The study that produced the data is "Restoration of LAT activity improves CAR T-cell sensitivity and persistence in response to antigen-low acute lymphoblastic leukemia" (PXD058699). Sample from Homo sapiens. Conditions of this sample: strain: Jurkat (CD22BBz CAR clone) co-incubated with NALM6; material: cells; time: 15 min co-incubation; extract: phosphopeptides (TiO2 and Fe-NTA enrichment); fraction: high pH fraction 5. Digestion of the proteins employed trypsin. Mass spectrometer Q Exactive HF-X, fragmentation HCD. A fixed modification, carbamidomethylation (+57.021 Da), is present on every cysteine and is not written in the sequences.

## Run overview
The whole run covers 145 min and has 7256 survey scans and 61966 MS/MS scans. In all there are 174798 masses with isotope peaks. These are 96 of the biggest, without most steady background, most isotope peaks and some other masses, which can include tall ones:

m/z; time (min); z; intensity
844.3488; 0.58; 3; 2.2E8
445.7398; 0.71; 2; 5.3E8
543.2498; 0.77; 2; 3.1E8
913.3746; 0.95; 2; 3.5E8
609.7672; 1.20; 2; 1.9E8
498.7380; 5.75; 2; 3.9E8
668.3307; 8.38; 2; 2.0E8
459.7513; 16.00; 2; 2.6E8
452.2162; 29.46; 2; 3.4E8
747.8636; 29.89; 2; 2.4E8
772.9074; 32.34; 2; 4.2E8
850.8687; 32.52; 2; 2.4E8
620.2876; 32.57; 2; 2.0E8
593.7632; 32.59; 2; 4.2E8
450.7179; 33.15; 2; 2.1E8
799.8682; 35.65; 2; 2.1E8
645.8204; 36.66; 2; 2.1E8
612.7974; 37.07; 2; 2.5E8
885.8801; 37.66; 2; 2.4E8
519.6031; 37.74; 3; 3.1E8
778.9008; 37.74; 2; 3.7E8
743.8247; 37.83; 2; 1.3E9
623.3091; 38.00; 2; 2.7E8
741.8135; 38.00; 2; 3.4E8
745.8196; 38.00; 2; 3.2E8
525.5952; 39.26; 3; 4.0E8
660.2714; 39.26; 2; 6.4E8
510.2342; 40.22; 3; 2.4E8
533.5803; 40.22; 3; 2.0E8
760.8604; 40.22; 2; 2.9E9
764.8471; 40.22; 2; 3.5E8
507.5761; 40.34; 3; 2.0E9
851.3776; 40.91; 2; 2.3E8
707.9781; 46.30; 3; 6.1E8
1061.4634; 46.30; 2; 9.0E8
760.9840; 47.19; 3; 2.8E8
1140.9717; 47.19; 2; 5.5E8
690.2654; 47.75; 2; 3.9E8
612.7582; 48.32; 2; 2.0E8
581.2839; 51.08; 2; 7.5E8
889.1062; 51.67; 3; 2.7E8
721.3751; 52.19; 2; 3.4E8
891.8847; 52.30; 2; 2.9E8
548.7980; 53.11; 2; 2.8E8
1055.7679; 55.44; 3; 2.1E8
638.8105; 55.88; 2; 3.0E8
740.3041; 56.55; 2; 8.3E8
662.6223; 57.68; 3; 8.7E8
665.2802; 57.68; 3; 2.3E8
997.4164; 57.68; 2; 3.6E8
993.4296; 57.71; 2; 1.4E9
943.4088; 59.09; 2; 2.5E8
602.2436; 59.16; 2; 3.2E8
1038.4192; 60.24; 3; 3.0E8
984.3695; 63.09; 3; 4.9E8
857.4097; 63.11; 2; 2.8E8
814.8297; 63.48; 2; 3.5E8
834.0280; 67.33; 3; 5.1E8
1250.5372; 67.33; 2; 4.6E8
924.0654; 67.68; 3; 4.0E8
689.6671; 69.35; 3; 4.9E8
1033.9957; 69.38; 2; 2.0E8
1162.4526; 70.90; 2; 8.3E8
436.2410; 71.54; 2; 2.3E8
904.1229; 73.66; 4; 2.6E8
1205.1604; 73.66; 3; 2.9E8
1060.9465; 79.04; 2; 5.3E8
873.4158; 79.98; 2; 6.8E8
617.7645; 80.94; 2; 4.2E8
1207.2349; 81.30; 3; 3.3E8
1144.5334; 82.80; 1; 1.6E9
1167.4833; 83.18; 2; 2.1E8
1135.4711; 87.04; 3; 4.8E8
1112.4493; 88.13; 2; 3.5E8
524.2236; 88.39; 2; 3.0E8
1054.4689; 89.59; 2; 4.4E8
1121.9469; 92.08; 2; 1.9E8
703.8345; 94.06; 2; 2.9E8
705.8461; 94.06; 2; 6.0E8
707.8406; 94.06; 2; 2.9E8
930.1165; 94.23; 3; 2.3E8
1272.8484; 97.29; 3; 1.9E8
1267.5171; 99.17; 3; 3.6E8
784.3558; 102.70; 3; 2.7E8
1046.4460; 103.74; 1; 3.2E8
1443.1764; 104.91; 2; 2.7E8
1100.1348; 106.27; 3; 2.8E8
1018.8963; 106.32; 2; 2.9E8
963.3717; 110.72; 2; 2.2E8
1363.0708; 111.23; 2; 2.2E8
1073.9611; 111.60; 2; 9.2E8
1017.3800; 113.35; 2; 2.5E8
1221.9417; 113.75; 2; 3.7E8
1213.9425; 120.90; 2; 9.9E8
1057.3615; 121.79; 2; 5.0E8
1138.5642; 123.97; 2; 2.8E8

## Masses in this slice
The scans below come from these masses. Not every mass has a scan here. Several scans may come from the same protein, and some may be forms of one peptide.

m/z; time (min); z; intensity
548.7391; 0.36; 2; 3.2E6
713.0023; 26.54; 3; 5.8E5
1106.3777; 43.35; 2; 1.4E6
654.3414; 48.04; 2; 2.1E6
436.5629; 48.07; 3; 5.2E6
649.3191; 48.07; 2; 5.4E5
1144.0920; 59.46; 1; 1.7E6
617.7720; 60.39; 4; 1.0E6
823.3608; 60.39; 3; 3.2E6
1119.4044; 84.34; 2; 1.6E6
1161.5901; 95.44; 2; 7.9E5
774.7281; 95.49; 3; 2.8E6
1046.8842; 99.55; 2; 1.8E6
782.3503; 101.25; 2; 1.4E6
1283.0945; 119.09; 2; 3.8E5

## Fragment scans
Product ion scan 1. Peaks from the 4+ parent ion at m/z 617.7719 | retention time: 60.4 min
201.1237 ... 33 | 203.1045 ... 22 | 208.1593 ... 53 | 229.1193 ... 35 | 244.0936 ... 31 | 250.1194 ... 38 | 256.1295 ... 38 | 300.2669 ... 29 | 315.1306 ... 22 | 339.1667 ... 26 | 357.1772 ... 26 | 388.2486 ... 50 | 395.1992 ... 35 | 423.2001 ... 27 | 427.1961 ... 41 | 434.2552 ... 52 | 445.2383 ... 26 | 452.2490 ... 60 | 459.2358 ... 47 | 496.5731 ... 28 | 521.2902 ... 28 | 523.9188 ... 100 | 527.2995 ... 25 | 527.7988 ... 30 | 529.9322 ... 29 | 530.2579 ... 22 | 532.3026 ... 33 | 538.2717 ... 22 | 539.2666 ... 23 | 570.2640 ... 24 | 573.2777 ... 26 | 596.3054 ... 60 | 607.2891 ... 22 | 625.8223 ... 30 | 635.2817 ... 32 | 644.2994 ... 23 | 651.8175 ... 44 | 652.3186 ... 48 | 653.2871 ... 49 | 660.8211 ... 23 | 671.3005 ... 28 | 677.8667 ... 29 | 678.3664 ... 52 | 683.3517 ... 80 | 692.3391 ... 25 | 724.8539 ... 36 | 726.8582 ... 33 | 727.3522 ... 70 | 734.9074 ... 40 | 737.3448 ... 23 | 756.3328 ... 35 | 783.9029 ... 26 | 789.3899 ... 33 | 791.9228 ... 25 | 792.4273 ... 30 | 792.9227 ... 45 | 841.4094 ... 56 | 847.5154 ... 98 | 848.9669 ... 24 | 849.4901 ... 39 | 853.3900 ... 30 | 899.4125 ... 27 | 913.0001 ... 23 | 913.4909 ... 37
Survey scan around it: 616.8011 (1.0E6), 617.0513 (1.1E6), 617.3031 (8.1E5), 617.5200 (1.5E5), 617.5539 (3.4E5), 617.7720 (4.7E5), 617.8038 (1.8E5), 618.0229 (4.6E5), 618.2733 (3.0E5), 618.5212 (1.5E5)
Explained peaks: y4 at 452.2490; y6 at 596.3054; y7 at 756.3328; y8 at 853.3900; y8++ at 427.1961; b4 at 423.2001; b5 at 570.2640; b6 at 683.3517; b8++ at 459.2358; b10++ at 538.2717; b13++ at 660.8211; b14++ at 724.8539; y4-CH4SO at 388.2486; y6-CH4SO at 532.3026; y7-CH4SO at 692.3391; y8-CH4SO at 789.3899; y8-CH4SO++ at 395.1992; b13-H2O++ at 651.8175; b13-H2O++ iso1 at 652.3186
Peptide candidates: {"DGLHFLPHASSSAQS(ph)PCGSPGM(ox)K(+4)": 0.95}

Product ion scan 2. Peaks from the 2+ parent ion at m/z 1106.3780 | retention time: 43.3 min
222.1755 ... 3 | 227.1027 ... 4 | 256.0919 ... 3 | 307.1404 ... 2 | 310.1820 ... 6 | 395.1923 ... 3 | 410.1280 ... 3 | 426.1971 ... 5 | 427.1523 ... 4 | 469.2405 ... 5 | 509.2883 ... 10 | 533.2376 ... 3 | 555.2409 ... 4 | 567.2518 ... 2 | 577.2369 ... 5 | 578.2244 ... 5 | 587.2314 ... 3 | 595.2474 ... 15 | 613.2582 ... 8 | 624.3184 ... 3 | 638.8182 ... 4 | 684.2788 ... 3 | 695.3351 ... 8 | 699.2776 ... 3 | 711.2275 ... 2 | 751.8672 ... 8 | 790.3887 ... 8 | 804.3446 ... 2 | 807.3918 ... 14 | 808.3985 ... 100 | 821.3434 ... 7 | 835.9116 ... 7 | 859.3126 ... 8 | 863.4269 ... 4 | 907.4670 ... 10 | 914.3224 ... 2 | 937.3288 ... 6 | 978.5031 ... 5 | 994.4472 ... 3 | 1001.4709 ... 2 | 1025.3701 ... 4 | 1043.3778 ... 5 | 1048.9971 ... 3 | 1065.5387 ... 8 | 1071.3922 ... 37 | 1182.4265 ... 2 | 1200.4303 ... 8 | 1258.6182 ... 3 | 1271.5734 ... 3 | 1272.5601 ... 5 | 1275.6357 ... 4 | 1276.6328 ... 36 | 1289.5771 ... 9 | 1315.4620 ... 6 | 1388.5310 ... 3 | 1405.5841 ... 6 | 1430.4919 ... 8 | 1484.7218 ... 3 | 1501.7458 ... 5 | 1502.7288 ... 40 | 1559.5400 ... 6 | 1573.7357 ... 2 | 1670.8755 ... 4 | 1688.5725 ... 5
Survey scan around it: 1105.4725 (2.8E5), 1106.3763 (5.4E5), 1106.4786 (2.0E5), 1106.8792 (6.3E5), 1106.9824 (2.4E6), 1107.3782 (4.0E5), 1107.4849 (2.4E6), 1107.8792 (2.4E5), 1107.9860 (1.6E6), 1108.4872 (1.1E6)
Explained peaks: y2 at 310.1820; y5 at 699.2776; y6 at 859.3126; y8 at 1071.3922; y9 at 1200.4303; y10 at 1315.4620; y11 at 1430.4919; y12 at 1559.5400; y13 at 1688.5725; y9-H2O at 1182.4265; b5-H3PO4 at 426.1971; b6-H3PO4 at 555.2409; b7-H3PO4 at 684.2788; b10-H3PO4 at 1043.3778
Peptide candidates: {"GLS(ph)GEEEDDEPDCCNDER(+6)": 0.99}

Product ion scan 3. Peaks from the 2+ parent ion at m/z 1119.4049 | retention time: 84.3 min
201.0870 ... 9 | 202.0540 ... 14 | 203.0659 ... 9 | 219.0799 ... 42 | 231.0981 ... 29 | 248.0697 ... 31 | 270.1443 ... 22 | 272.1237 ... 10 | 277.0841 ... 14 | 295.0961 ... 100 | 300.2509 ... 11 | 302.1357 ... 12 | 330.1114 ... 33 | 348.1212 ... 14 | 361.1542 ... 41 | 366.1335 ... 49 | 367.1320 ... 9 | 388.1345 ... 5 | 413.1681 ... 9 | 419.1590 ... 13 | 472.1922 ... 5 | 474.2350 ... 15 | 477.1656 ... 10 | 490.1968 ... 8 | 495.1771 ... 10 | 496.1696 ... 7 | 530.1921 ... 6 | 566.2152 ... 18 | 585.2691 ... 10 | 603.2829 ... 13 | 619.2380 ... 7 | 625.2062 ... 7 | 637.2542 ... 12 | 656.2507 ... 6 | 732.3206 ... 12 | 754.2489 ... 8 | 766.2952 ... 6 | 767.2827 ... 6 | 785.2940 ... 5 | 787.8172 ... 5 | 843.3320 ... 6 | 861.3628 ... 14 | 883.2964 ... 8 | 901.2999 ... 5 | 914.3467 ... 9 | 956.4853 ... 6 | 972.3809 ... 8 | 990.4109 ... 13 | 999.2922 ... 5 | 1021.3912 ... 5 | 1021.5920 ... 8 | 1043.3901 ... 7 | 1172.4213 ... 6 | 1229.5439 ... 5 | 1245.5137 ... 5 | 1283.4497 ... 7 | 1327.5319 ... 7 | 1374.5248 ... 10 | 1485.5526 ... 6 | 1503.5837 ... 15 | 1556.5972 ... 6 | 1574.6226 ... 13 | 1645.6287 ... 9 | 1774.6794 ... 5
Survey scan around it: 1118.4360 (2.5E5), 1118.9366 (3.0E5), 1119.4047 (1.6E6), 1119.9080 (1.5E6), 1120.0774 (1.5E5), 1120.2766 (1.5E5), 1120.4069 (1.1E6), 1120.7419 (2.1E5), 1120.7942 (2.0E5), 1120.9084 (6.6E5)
Explained peaks: y2 at 295.0961; y3 at 366.1335; y4 at 495.1771; y5 at 566.2152; y6 at 637.2542; y7 at 766.2952; b2 at 248.0697; b3 at 361.1542; b4 at 474.2350; b5 at 603.2829; b6 at 732.3206; b7 at 861.3628; b8 at 990.4109; y2-CH4SO at 231.0981; y2-H2O at 277.0841; y3-CH4SO at 302.1357; y3-H2O at 348.1212; y4-H2O at 477.1656; y6-H2O at 619.2380; y10-H3PO4 at 1021.3912; b5-H2O at 585.2691; b12-H3PO4 at 1374.5248; b13-H3PO4 at 1503.5837; b14-H3PO4 at 1574.6226; b16-H3PO4 at 1774.6794; internal EA at 201.0870; internal AM(ox) at 219.0799; internal EAA at 272.1237; internal EEE at 388.1345; internal AEAM(ox) at 419.1590
Peptide candidates: {"SCLLEEEEES(ph)GEEAAEAM(ox)E": 0.99}

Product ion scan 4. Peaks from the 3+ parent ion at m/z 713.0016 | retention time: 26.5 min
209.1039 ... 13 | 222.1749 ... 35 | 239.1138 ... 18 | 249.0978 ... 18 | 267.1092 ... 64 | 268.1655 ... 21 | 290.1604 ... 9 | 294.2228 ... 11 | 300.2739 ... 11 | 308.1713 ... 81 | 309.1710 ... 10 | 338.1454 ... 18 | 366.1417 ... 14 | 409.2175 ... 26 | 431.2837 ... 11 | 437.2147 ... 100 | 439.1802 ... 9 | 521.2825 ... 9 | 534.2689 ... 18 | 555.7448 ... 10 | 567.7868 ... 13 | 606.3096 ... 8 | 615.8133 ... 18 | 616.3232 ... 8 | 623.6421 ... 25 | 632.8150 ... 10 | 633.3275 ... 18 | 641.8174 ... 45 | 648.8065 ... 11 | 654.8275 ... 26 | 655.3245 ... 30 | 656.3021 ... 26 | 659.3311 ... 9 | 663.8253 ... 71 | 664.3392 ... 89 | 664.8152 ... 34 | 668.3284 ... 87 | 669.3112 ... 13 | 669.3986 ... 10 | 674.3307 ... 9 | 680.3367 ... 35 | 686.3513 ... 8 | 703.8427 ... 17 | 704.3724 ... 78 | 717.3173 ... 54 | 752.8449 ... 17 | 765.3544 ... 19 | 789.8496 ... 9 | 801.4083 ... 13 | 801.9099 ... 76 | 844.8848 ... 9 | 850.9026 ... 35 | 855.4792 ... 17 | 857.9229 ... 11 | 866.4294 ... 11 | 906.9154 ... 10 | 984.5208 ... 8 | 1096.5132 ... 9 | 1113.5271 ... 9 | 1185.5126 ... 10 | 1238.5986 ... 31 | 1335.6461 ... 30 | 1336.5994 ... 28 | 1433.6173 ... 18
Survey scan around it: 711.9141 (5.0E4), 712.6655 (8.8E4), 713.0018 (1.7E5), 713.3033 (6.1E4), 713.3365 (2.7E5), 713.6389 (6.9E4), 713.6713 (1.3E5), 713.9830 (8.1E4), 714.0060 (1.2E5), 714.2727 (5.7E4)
Explained peaks: y2 at 222.1749; y9++ at 555.7448; y12 at 1433.6173; y12++ at 717.3173; y13++ at 752.8449; y15++ at 850.9026; y17+++ at 656.3021; b3 at 308.1713; b4 at 437.2147; b5 at 534.2689; b6 at 633.3275; b7 at 704.3724; y7-H3PO4 at 765.3544; y11-H3PO4 at 1238.5986; y12-H3PO4 at 1335.6461; y12-H3PO4++ at 668.3284; y13-H3PO4++ at 703.8427; y15-H3PO4++ at 801.9099; y16-H3PO4++ at 866.4294; y16-NH3++ at 906.9154; b3-H2O at 290.1604; b7-H2O at 686.3513; a4 at 409.2175; precursor-H3PO4+++ at 680.3367; internal AH at 209.1039; internal HE-CO at 239.1138; internal HE-H2O at 249.0978; internal HE at 267.1092; internal PVA at 268.1655; internal AHE at 338.1454; internal PPED at 439.1802
Peptide candidates: {"VAHEPVAPPEDK(+4)ES(ph)ESEAK(+4)": 0.70, "VAHEPVAPPEDK(+4)ESES(ph)EAK(+4)": 0.30}

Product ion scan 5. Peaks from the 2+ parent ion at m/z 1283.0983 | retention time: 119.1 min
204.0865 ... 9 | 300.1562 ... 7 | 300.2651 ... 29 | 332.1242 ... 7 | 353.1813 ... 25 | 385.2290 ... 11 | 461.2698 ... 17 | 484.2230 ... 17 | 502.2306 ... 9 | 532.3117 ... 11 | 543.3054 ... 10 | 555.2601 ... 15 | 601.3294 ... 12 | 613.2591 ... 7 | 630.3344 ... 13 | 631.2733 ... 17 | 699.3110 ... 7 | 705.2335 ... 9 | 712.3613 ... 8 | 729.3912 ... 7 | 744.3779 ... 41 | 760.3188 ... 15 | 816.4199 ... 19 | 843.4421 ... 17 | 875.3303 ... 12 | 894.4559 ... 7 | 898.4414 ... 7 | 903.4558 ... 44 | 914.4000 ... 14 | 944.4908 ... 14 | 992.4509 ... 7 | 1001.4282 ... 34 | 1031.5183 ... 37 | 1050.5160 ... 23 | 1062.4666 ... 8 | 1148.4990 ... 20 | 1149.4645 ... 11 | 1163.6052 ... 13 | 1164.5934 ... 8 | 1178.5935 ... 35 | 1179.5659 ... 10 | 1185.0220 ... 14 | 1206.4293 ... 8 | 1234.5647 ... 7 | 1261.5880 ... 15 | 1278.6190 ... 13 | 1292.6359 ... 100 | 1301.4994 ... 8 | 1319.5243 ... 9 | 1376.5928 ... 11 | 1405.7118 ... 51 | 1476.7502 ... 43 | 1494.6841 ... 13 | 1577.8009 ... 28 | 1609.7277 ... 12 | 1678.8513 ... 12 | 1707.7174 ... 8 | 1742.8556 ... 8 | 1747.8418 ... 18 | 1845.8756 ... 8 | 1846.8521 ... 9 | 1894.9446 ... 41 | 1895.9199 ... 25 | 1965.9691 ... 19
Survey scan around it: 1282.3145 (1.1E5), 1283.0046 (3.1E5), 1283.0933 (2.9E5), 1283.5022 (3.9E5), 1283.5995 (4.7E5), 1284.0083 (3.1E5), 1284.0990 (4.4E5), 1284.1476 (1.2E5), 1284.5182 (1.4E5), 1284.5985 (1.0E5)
Explained peaks: y3 at 385.2290; y5 at 543.3054; y6 at 630.3344; y7 at 744.3779; y8 at 843.4421; y9 at 944.4908; y10 at 1031.5183; y11 at 1178.5935; y12 at 1292.6359; y13 at 1405.7118; y14 at 1476.7502; y15 at 1577.8009; y16 at 1678.8513; y17 at 1845.8756; b3 at 300.1562; b5 at 502.2306; y17-H3PO4 at 1747.8418; y18-H3PO4 at 1894.9446; y19-H3PO4 at 1965.9691; b4-H2O at 353.1813; b5-H2O at 484.2230; b6-H2O at 555.2601
Peptide candidates: {"ELGAMAFS(ph)TTAINFSTVNSSAGFR(+6)": 0.98}

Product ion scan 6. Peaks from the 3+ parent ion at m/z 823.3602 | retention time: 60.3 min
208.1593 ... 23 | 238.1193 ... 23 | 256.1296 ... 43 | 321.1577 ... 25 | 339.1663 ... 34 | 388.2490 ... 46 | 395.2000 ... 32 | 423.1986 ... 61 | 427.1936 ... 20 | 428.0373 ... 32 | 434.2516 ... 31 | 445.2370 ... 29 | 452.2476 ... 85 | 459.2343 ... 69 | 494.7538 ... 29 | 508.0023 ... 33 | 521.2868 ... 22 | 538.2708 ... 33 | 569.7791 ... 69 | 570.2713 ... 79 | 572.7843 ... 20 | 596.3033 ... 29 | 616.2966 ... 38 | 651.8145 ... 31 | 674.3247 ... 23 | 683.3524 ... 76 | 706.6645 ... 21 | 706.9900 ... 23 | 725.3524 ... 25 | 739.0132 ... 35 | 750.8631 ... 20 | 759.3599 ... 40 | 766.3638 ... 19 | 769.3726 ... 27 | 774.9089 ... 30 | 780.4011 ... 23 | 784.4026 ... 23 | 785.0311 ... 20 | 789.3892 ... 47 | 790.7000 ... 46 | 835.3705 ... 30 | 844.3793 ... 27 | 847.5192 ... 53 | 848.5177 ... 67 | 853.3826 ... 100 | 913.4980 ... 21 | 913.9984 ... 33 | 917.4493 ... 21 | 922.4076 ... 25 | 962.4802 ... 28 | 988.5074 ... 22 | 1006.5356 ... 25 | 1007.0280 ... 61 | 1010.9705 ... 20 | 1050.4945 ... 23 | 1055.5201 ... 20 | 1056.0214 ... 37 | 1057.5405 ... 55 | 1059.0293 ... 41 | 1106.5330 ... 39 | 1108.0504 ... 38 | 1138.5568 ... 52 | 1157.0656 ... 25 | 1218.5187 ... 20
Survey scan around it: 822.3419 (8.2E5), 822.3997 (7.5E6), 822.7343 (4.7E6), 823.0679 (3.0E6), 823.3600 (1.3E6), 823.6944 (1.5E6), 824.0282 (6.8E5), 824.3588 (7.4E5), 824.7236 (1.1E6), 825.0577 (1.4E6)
Explained peaks: y4 at 452.2476; y6 at 596.3033; y8 at 853.3826; y8++ at 427.1936; b4 at 423.1986; b5 at 570.2713; b6 at 683.3524; b7 at 780.4011; b8 at 917.4493; b8++ at 459.2343; b9 at 988.5074; b9++ at 494.7538; b10++ at 538.2708; y4-CH4SO at 388.2490; y8-CH4SO at 789.3892; y8-H2O at 835.3705; y8-CH4SO++ at 395.2000; y9-H2O at 922.4076; y17-H3PO4++ at 844.3793; b11-H3PO4++ at 572.7843; b12-H3PO4++ at 616.2966; b13-H3PO4++ at 651.8145; b15-H3PO4++ at 759.3599; precursor-H3PO4+++ at 790.7000
Peptide candidates: {"DGLHFLPHASS(ph)SAQSPCGSPGM(ox)K(+4)": 0.40, "DGLHFLPHASSSAQS(ph)PCGSPGM(ox)K(+4)": 0.30, "DGLHFLPHASSS(ph)AQSPCGSPGM(ox)K(+4)": 0.25}

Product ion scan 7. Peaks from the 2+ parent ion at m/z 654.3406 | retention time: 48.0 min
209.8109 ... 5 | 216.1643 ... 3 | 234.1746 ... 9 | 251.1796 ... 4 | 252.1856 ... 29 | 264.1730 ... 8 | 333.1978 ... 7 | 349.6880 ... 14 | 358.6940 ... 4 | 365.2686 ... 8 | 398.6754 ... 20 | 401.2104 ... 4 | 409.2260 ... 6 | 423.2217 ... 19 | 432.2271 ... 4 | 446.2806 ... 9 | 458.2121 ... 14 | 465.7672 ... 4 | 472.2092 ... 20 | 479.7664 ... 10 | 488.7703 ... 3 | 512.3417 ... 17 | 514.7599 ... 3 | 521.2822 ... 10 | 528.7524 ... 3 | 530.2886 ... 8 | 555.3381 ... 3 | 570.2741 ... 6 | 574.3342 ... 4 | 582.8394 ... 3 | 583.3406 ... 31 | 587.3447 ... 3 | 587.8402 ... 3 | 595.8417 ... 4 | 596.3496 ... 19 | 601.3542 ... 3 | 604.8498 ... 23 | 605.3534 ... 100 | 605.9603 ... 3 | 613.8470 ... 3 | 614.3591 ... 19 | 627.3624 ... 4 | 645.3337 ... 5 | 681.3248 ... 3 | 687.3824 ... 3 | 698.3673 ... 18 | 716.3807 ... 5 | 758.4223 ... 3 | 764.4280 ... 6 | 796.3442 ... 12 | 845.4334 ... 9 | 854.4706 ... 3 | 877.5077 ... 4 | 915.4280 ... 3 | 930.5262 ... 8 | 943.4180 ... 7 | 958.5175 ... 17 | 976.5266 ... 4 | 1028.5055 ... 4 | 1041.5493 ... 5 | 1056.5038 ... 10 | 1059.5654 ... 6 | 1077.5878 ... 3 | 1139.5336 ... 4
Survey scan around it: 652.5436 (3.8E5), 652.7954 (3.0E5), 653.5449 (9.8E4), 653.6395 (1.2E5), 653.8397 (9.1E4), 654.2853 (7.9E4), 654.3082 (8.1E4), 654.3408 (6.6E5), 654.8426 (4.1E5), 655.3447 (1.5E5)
Explained peaks: y2 at 252.1856; y3 at 365.2686; y4 at 512.3417; y5 at 627.3624; y6 at 764.4280; y7 at 877.5077; b2 at 264.1730; b5 at 681.3248; b6 at 796.3442; b6++ at 398.6754; b7 at 943.4180; b7++ at 472.2092; b8 at 1056.5038; b8++ at 528.7524; y2-H2O at 234.1746; b3-H3PO4 at 333.1978; b4-H3PO4 at 446.2806; b5-H3PO4 at 583.3406; b6-H3PO4 at 698.3673; b6-H3PO4++ at 349.6880; b7-H3PO4 at 845.4334; b7-H3PO4++ at 423.2217; b8-H3PO4 at 958.5175; b8-H3PO4++ at 479.7664; b9-H3PO4 at 1059.5654; b9-H2O at 1139.5336; b9-H3PO4++ at 530.2886; b9-H2O++ at 570.2741; a8 at 1028.5055; precursor-H3PO4++ at 605.3534; precursor-H2O++ at 645.3337
Peptide candidates: {"R(+6)TS(ph)IHDFLTK(+4)": 0.90, "R(+6)T(ph)SIHDFLTK(+4)": 0.10}

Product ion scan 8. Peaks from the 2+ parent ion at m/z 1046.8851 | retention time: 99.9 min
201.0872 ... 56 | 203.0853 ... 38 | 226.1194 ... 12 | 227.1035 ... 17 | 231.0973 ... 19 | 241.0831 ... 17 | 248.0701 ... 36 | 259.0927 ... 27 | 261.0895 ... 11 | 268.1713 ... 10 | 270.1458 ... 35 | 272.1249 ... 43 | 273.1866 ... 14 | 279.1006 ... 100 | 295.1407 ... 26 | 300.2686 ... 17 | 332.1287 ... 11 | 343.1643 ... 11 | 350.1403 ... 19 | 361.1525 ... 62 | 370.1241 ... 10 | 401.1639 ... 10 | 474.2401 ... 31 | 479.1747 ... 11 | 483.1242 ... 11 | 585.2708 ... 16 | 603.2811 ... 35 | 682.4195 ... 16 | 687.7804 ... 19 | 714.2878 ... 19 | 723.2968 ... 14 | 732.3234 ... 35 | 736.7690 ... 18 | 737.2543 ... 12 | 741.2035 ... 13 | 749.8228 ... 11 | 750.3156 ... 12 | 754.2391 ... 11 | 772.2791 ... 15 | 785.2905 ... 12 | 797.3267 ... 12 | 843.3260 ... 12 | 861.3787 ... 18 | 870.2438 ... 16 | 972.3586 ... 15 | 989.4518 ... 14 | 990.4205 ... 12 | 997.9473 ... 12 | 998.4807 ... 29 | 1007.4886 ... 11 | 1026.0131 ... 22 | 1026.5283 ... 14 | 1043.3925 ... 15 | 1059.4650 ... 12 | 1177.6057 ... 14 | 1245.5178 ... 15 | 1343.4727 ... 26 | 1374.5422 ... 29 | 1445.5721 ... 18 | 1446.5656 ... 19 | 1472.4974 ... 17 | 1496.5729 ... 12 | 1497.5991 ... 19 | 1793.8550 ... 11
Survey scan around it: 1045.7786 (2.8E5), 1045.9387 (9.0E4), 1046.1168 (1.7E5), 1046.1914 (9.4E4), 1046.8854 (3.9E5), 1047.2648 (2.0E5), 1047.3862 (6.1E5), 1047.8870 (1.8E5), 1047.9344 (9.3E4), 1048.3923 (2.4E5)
Compared with scan 3, the neutral mass is about 145.04 Da lighter. Shared peaks include that scan's b2, b3, b4, b5, b6, b7 and b8. Shifted by that mass: scan 3's y4 to 350.1403 (y3 here).
Explained peaks: y3 at 350.1403; b2 at 248.0701; b3 at 361.1525; b4 at 474.2401; b5 at 603.2811; b6 at 732.3234; b7 at 861.3787; b8 at 990.4205; b11 at 1343.4727; b12 at 1472.4974; y2-H2O at 203.0853; y3-H2O at 332.1287; b5-H2O at 585.2708; b11-H3PO4 at 1245.5178; b12-H3PO4 at 1374.5422; internal EAA at 272.1249; internal AAEA at 343.1643; internal EEAA at 401.1639
Peptide candidates: {"SCLLEEEEES(ph)GEEAAEAM": 0.90, "SCLLEEEEES(ph)GEEAAAEM": 0.05}

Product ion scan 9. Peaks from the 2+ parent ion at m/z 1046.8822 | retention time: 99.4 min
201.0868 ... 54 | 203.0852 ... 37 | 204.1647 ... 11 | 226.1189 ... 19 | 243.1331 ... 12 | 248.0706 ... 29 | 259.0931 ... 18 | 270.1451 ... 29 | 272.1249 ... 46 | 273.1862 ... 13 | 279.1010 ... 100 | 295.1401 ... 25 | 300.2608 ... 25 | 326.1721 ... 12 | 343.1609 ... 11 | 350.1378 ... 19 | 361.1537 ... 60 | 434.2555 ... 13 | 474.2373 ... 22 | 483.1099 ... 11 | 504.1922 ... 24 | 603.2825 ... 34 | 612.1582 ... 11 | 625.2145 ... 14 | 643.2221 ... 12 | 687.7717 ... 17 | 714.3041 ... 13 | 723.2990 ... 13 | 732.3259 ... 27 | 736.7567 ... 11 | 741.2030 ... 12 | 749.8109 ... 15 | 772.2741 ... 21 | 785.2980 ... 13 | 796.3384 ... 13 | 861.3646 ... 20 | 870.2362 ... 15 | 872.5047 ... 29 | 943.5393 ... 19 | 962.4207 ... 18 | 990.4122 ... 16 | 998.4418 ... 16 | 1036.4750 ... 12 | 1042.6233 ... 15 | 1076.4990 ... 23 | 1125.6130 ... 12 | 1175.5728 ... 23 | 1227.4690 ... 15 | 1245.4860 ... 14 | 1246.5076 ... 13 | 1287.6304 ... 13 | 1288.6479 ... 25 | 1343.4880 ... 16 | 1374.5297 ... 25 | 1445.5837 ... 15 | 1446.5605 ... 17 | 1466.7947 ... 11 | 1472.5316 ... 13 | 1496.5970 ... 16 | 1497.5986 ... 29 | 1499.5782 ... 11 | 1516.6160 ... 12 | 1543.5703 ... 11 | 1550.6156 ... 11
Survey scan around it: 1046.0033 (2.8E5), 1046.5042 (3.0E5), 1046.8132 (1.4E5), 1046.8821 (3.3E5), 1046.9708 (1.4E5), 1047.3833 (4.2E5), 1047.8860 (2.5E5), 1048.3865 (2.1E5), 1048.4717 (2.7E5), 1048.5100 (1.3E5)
The same precursor as scan 8 and at about the same time. Recurring here: that scan's b3, b4, b5, b6, b7, b8, b11 and y3.
Explained peaks: y3 at 350.1378; b2 at 248.0706; b3 at 361.1537; b4 at 474.2373; b5 at 603.2825; b6 at 732.3259; b7 at 861.3646; b8 at 990.4122; b11 at 1343.4880; b12 at 1472.5316; y2-H2O at 203.0852; b6-H2O at 714.3041; b11-H3PO4 at 1245.4860; b12-H3PO4 at 1374.5297; a8 at 962.4207; internal EAA at 272.1249; internal AAEA at 343.1609; internal EES(ph)G at 483.1099
Peptide candidates: {"SCLLEEEEES(ph)GEEAAEAM": 0.98}

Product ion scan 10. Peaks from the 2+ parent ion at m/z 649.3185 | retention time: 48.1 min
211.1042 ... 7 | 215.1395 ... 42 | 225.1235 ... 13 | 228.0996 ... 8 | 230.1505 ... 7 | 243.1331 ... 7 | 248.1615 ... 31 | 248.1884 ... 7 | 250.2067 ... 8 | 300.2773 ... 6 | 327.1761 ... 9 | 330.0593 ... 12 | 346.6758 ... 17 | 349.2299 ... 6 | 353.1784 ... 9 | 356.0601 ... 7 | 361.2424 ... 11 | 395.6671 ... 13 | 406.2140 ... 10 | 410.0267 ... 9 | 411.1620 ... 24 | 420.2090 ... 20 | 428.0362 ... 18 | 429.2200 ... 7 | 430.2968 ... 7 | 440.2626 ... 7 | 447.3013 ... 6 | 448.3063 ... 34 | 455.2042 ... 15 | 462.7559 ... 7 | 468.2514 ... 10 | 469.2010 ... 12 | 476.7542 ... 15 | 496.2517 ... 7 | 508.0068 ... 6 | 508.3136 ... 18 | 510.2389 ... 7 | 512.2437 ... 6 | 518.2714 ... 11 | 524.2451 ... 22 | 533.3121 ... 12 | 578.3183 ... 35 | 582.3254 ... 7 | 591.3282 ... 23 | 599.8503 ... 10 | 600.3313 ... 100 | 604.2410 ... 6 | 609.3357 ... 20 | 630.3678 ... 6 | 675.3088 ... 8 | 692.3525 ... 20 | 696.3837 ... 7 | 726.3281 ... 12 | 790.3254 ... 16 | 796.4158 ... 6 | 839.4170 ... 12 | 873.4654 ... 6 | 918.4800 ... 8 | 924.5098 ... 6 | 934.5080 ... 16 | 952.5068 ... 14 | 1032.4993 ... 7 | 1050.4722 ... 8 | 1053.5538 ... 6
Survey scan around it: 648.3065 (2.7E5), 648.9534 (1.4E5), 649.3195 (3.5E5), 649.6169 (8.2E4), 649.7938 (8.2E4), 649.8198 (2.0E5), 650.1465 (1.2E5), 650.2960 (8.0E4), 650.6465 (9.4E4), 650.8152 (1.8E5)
Explained peaks: y2 at 248.1615; y3 at 361.2424; y4 at 508.3136; b6 at 790.3254; b6++ at 395.6671; b7++ at 469.2010; b8 at 1050.4722; y2-H2O at 230.1505; b3-H3PO4 at 327.1761; b4-H3PO4 at 440.2626; b6-H3PO4 at 692.3525; b6-H3PO4++ at 346.6758; b7-H3PO4 at 839.4170; b7-H3PO4++ at 420.2090; b8-H3PO4 at 952.5068; b8-H3PO4++ at 476.7542; b9-H3PO4 at 1053.5538; precursor-H3PO4++ at 600.3313
Peptide candidates: {"RTS(ph)IHDFLTK": 0.75, "RT(ph)SIHDFLTK": 0.25}

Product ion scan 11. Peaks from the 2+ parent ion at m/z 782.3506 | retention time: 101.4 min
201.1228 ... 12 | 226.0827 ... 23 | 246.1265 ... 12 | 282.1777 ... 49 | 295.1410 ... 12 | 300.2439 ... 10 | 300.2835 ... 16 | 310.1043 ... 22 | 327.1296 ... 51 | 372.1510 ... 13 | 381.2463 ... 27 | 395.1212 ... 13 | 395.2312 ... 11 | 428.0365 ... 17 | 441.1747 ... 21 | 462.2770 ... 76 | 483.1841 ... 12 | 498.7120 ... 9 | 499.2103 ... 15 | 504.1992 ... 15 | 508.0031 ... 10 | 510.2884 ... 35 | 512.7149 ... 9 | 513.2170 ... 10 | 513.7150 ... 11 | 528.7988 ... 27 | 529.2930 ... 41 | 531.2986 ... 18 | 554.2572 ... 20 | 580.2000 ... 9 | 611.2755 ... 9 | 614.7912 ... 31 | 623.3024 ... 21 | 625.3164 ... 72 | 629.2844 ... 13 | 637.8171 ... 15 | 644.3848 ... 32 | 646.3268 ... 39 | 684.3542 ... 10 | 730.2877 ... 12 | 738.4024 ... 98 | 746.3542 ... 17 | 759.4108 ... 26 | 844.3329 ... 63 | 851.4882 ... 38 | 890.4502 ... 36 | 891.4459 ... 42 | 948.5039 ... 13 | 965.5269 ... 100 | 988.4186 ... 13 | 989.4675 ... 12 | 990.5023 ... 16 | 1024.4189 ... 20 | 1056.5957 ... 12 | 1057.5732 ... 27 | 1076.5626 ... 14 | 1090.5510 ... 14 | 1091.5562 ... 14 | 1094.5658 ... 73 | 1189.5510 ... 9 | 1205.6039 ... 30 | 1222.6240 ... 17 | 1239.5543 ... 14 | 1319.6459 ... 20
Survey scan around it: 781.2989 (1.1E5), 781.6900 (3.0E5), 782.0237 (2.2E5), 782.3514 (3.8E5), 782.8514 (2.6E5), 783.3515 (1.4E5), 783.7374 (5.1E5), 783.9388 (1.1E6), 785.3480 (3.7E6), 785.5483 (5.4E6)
Explained peaks: y2 at 282.1777; y3 at 381.2463; y4 at 510.2884; y5 at 625.3164; y6 at 738.4024; y7 at 851.4882; y8 at 965.5269; y9 at 1094.5658; y10 at 1222.6240; y8-NH3 at 948.5039; y9-H2O at 1076.5626; y10-NH3 at 1205.6039; y11-H3PO4++ at 646.3268; b4-H3PO4 at 372.1510
Peptide candidates: {"SSS(ph)QENLLDEVMK(+4)": 0.70, "S(ph)SSQENLLDEVMK(+4)": 0.15, "SS(ph)SQENLLDEVMK(+4)": 0.10}

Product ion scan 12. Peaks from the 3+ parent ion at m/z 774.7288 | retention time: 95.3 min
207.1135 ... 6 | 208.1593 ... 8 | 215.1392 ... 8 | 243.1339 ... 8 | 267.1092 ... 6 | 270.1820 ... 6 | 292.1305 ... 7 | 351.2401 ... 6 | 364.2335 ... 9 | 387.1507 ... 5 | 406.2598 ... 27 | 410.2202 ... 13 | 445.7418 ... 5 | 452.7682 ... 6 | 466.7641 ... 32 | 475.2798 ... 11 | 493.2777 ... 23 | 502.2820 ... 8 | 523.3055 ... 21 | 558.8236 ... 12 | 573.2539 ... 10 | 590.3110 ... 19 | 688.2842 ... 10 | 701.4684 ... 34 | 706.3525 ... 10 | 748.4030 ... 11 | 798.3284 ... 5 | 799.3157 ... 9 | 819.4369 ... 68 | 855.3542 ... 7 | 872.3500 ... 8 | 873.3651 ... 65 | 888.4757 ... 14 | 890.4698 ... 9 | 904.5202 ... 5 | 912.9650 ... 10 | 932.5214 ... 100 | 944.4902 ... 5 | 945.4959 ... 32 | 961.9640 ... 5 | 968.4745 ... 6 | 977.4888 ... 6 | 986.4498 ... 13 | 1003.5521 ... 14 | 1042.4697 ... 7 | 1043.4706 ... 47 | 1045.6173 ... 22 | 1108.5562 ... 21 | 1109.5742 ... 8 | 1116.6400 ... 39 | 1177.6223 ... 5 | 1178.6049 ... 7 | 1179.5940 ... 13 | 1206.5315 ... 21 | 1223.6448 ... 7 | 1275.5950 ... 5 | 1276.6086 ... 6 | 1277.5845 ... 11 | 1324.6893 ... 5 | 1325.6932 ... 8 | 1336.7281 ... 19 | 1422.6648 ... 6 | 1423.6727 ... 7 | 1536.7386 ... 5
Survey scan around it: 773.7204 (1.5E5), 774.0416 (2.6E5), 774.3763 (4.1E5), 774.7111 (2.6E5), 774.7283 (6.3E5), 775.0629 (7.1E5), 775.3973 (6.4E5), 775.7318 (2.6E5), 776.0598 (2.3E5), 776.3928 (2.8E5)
Explained peaks: y2 at 208.1593; y4 at 406.2598; y5 at 573.2539; y6 at 688.2842; y8 at 873.3651; y9 at 986.4498; y10 at 1043.4706; y11 at 1206.5315; b3 at 364.2335; b4 at 493.2777; b7 at 748.4030; b8 at 819.4369; b8++ at 410.2202; b9 at 932.5214; b9++ at 466.7641; b10++ at 523.3055; b11 at 1116.6400; b11++ at 558.8236; b13 at 1336.7281; y5-H3PO4 at 475.2798; y6-H3PO4 at 590.3110; y7-H2O at 798.3284; y7-NH3 at 799.3157; y8-H2O at 855.3542; y9-H3PO4 at 888.4757; y10-H3PO4 at 945.4959; y11-H3PO4 at 1108.5562; y12-H3PO4 at 1179.5940; a9 at 904.5202; internal HE at 267.1092; internal AYG at 292.1305
Peptide candidates: {"LIHEPSAALLAYGIGQDS(ph)PTGK(+4)": 0.98}

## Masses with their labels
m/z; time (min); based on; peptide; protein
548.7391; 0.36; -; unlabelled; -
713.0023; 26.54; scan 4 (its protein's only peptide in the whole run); VAHEPVAPPEDK(+4)ES(ph)ESEAK(+4) (site uncertain); CDS2 (rests on one peptide)
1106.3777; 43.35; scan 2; GLS(ph)GEEEDDEPDCCNDER(+6); DHX57
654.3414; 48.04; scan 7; R(+6)TS(ph)IHDFLTK(+4) (site uncertain); CCDC88A
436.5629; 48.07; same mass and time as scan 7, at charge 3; R(+6)TS(ph)IHDFLTK(+4) (site uncertain); CCDC88A
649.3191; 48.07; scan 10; RTS(ph)IHDFLTK (site uncertain); CCDC88A
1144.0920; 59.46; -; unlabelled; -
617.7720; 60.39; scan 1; DGLHFLPHASSSAQS(ph)PCGSPGM(ox)K(+4); CCDC88A
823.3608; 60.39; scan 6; DGLHFLPHASS(ph)SAQSPCGSPGM(ox)K(+4) (site uncertain); CCDC88A
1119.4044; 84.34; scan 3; SCLLEEEEES(ph)GEEAAEAM(ox)E; POP5
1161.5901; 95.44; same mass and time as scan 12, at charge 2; LIHEPSAALLAYGIGQDS(ph)PTGK(+4); HSPA14
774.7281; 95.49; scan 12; LIHEPSAALLAYGIGQDS(ph)PTGK(+4); HSPA14
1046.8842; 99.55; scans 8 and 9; SCLLEEEEES(ph)GEEAAEAM; POP5
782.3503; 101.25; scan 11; SSS(ph)QENLLDEVMK(+4) (site uncertain); CCDC88A
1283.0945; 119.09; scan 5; ELGAMAFS(ph)TTAINFSTVNSSAGFR(+6); CCDC88A

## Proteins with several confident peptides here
- Scans 1, 5, 6, 7, 10 and 11: 4 peptides of Girdin (CCDC88A, Q3V6T2). These scans cover residues 219-241, 1526-1549, 1700-1712 and 1818-1827 of its 1871 residues.
- Scans 3, 8 and 9: 2 peptides of Ribonuclease P/MRP protein subunit POP5 (POP5, Q969H6). These scans cover residues 145-163 of its 163 residues.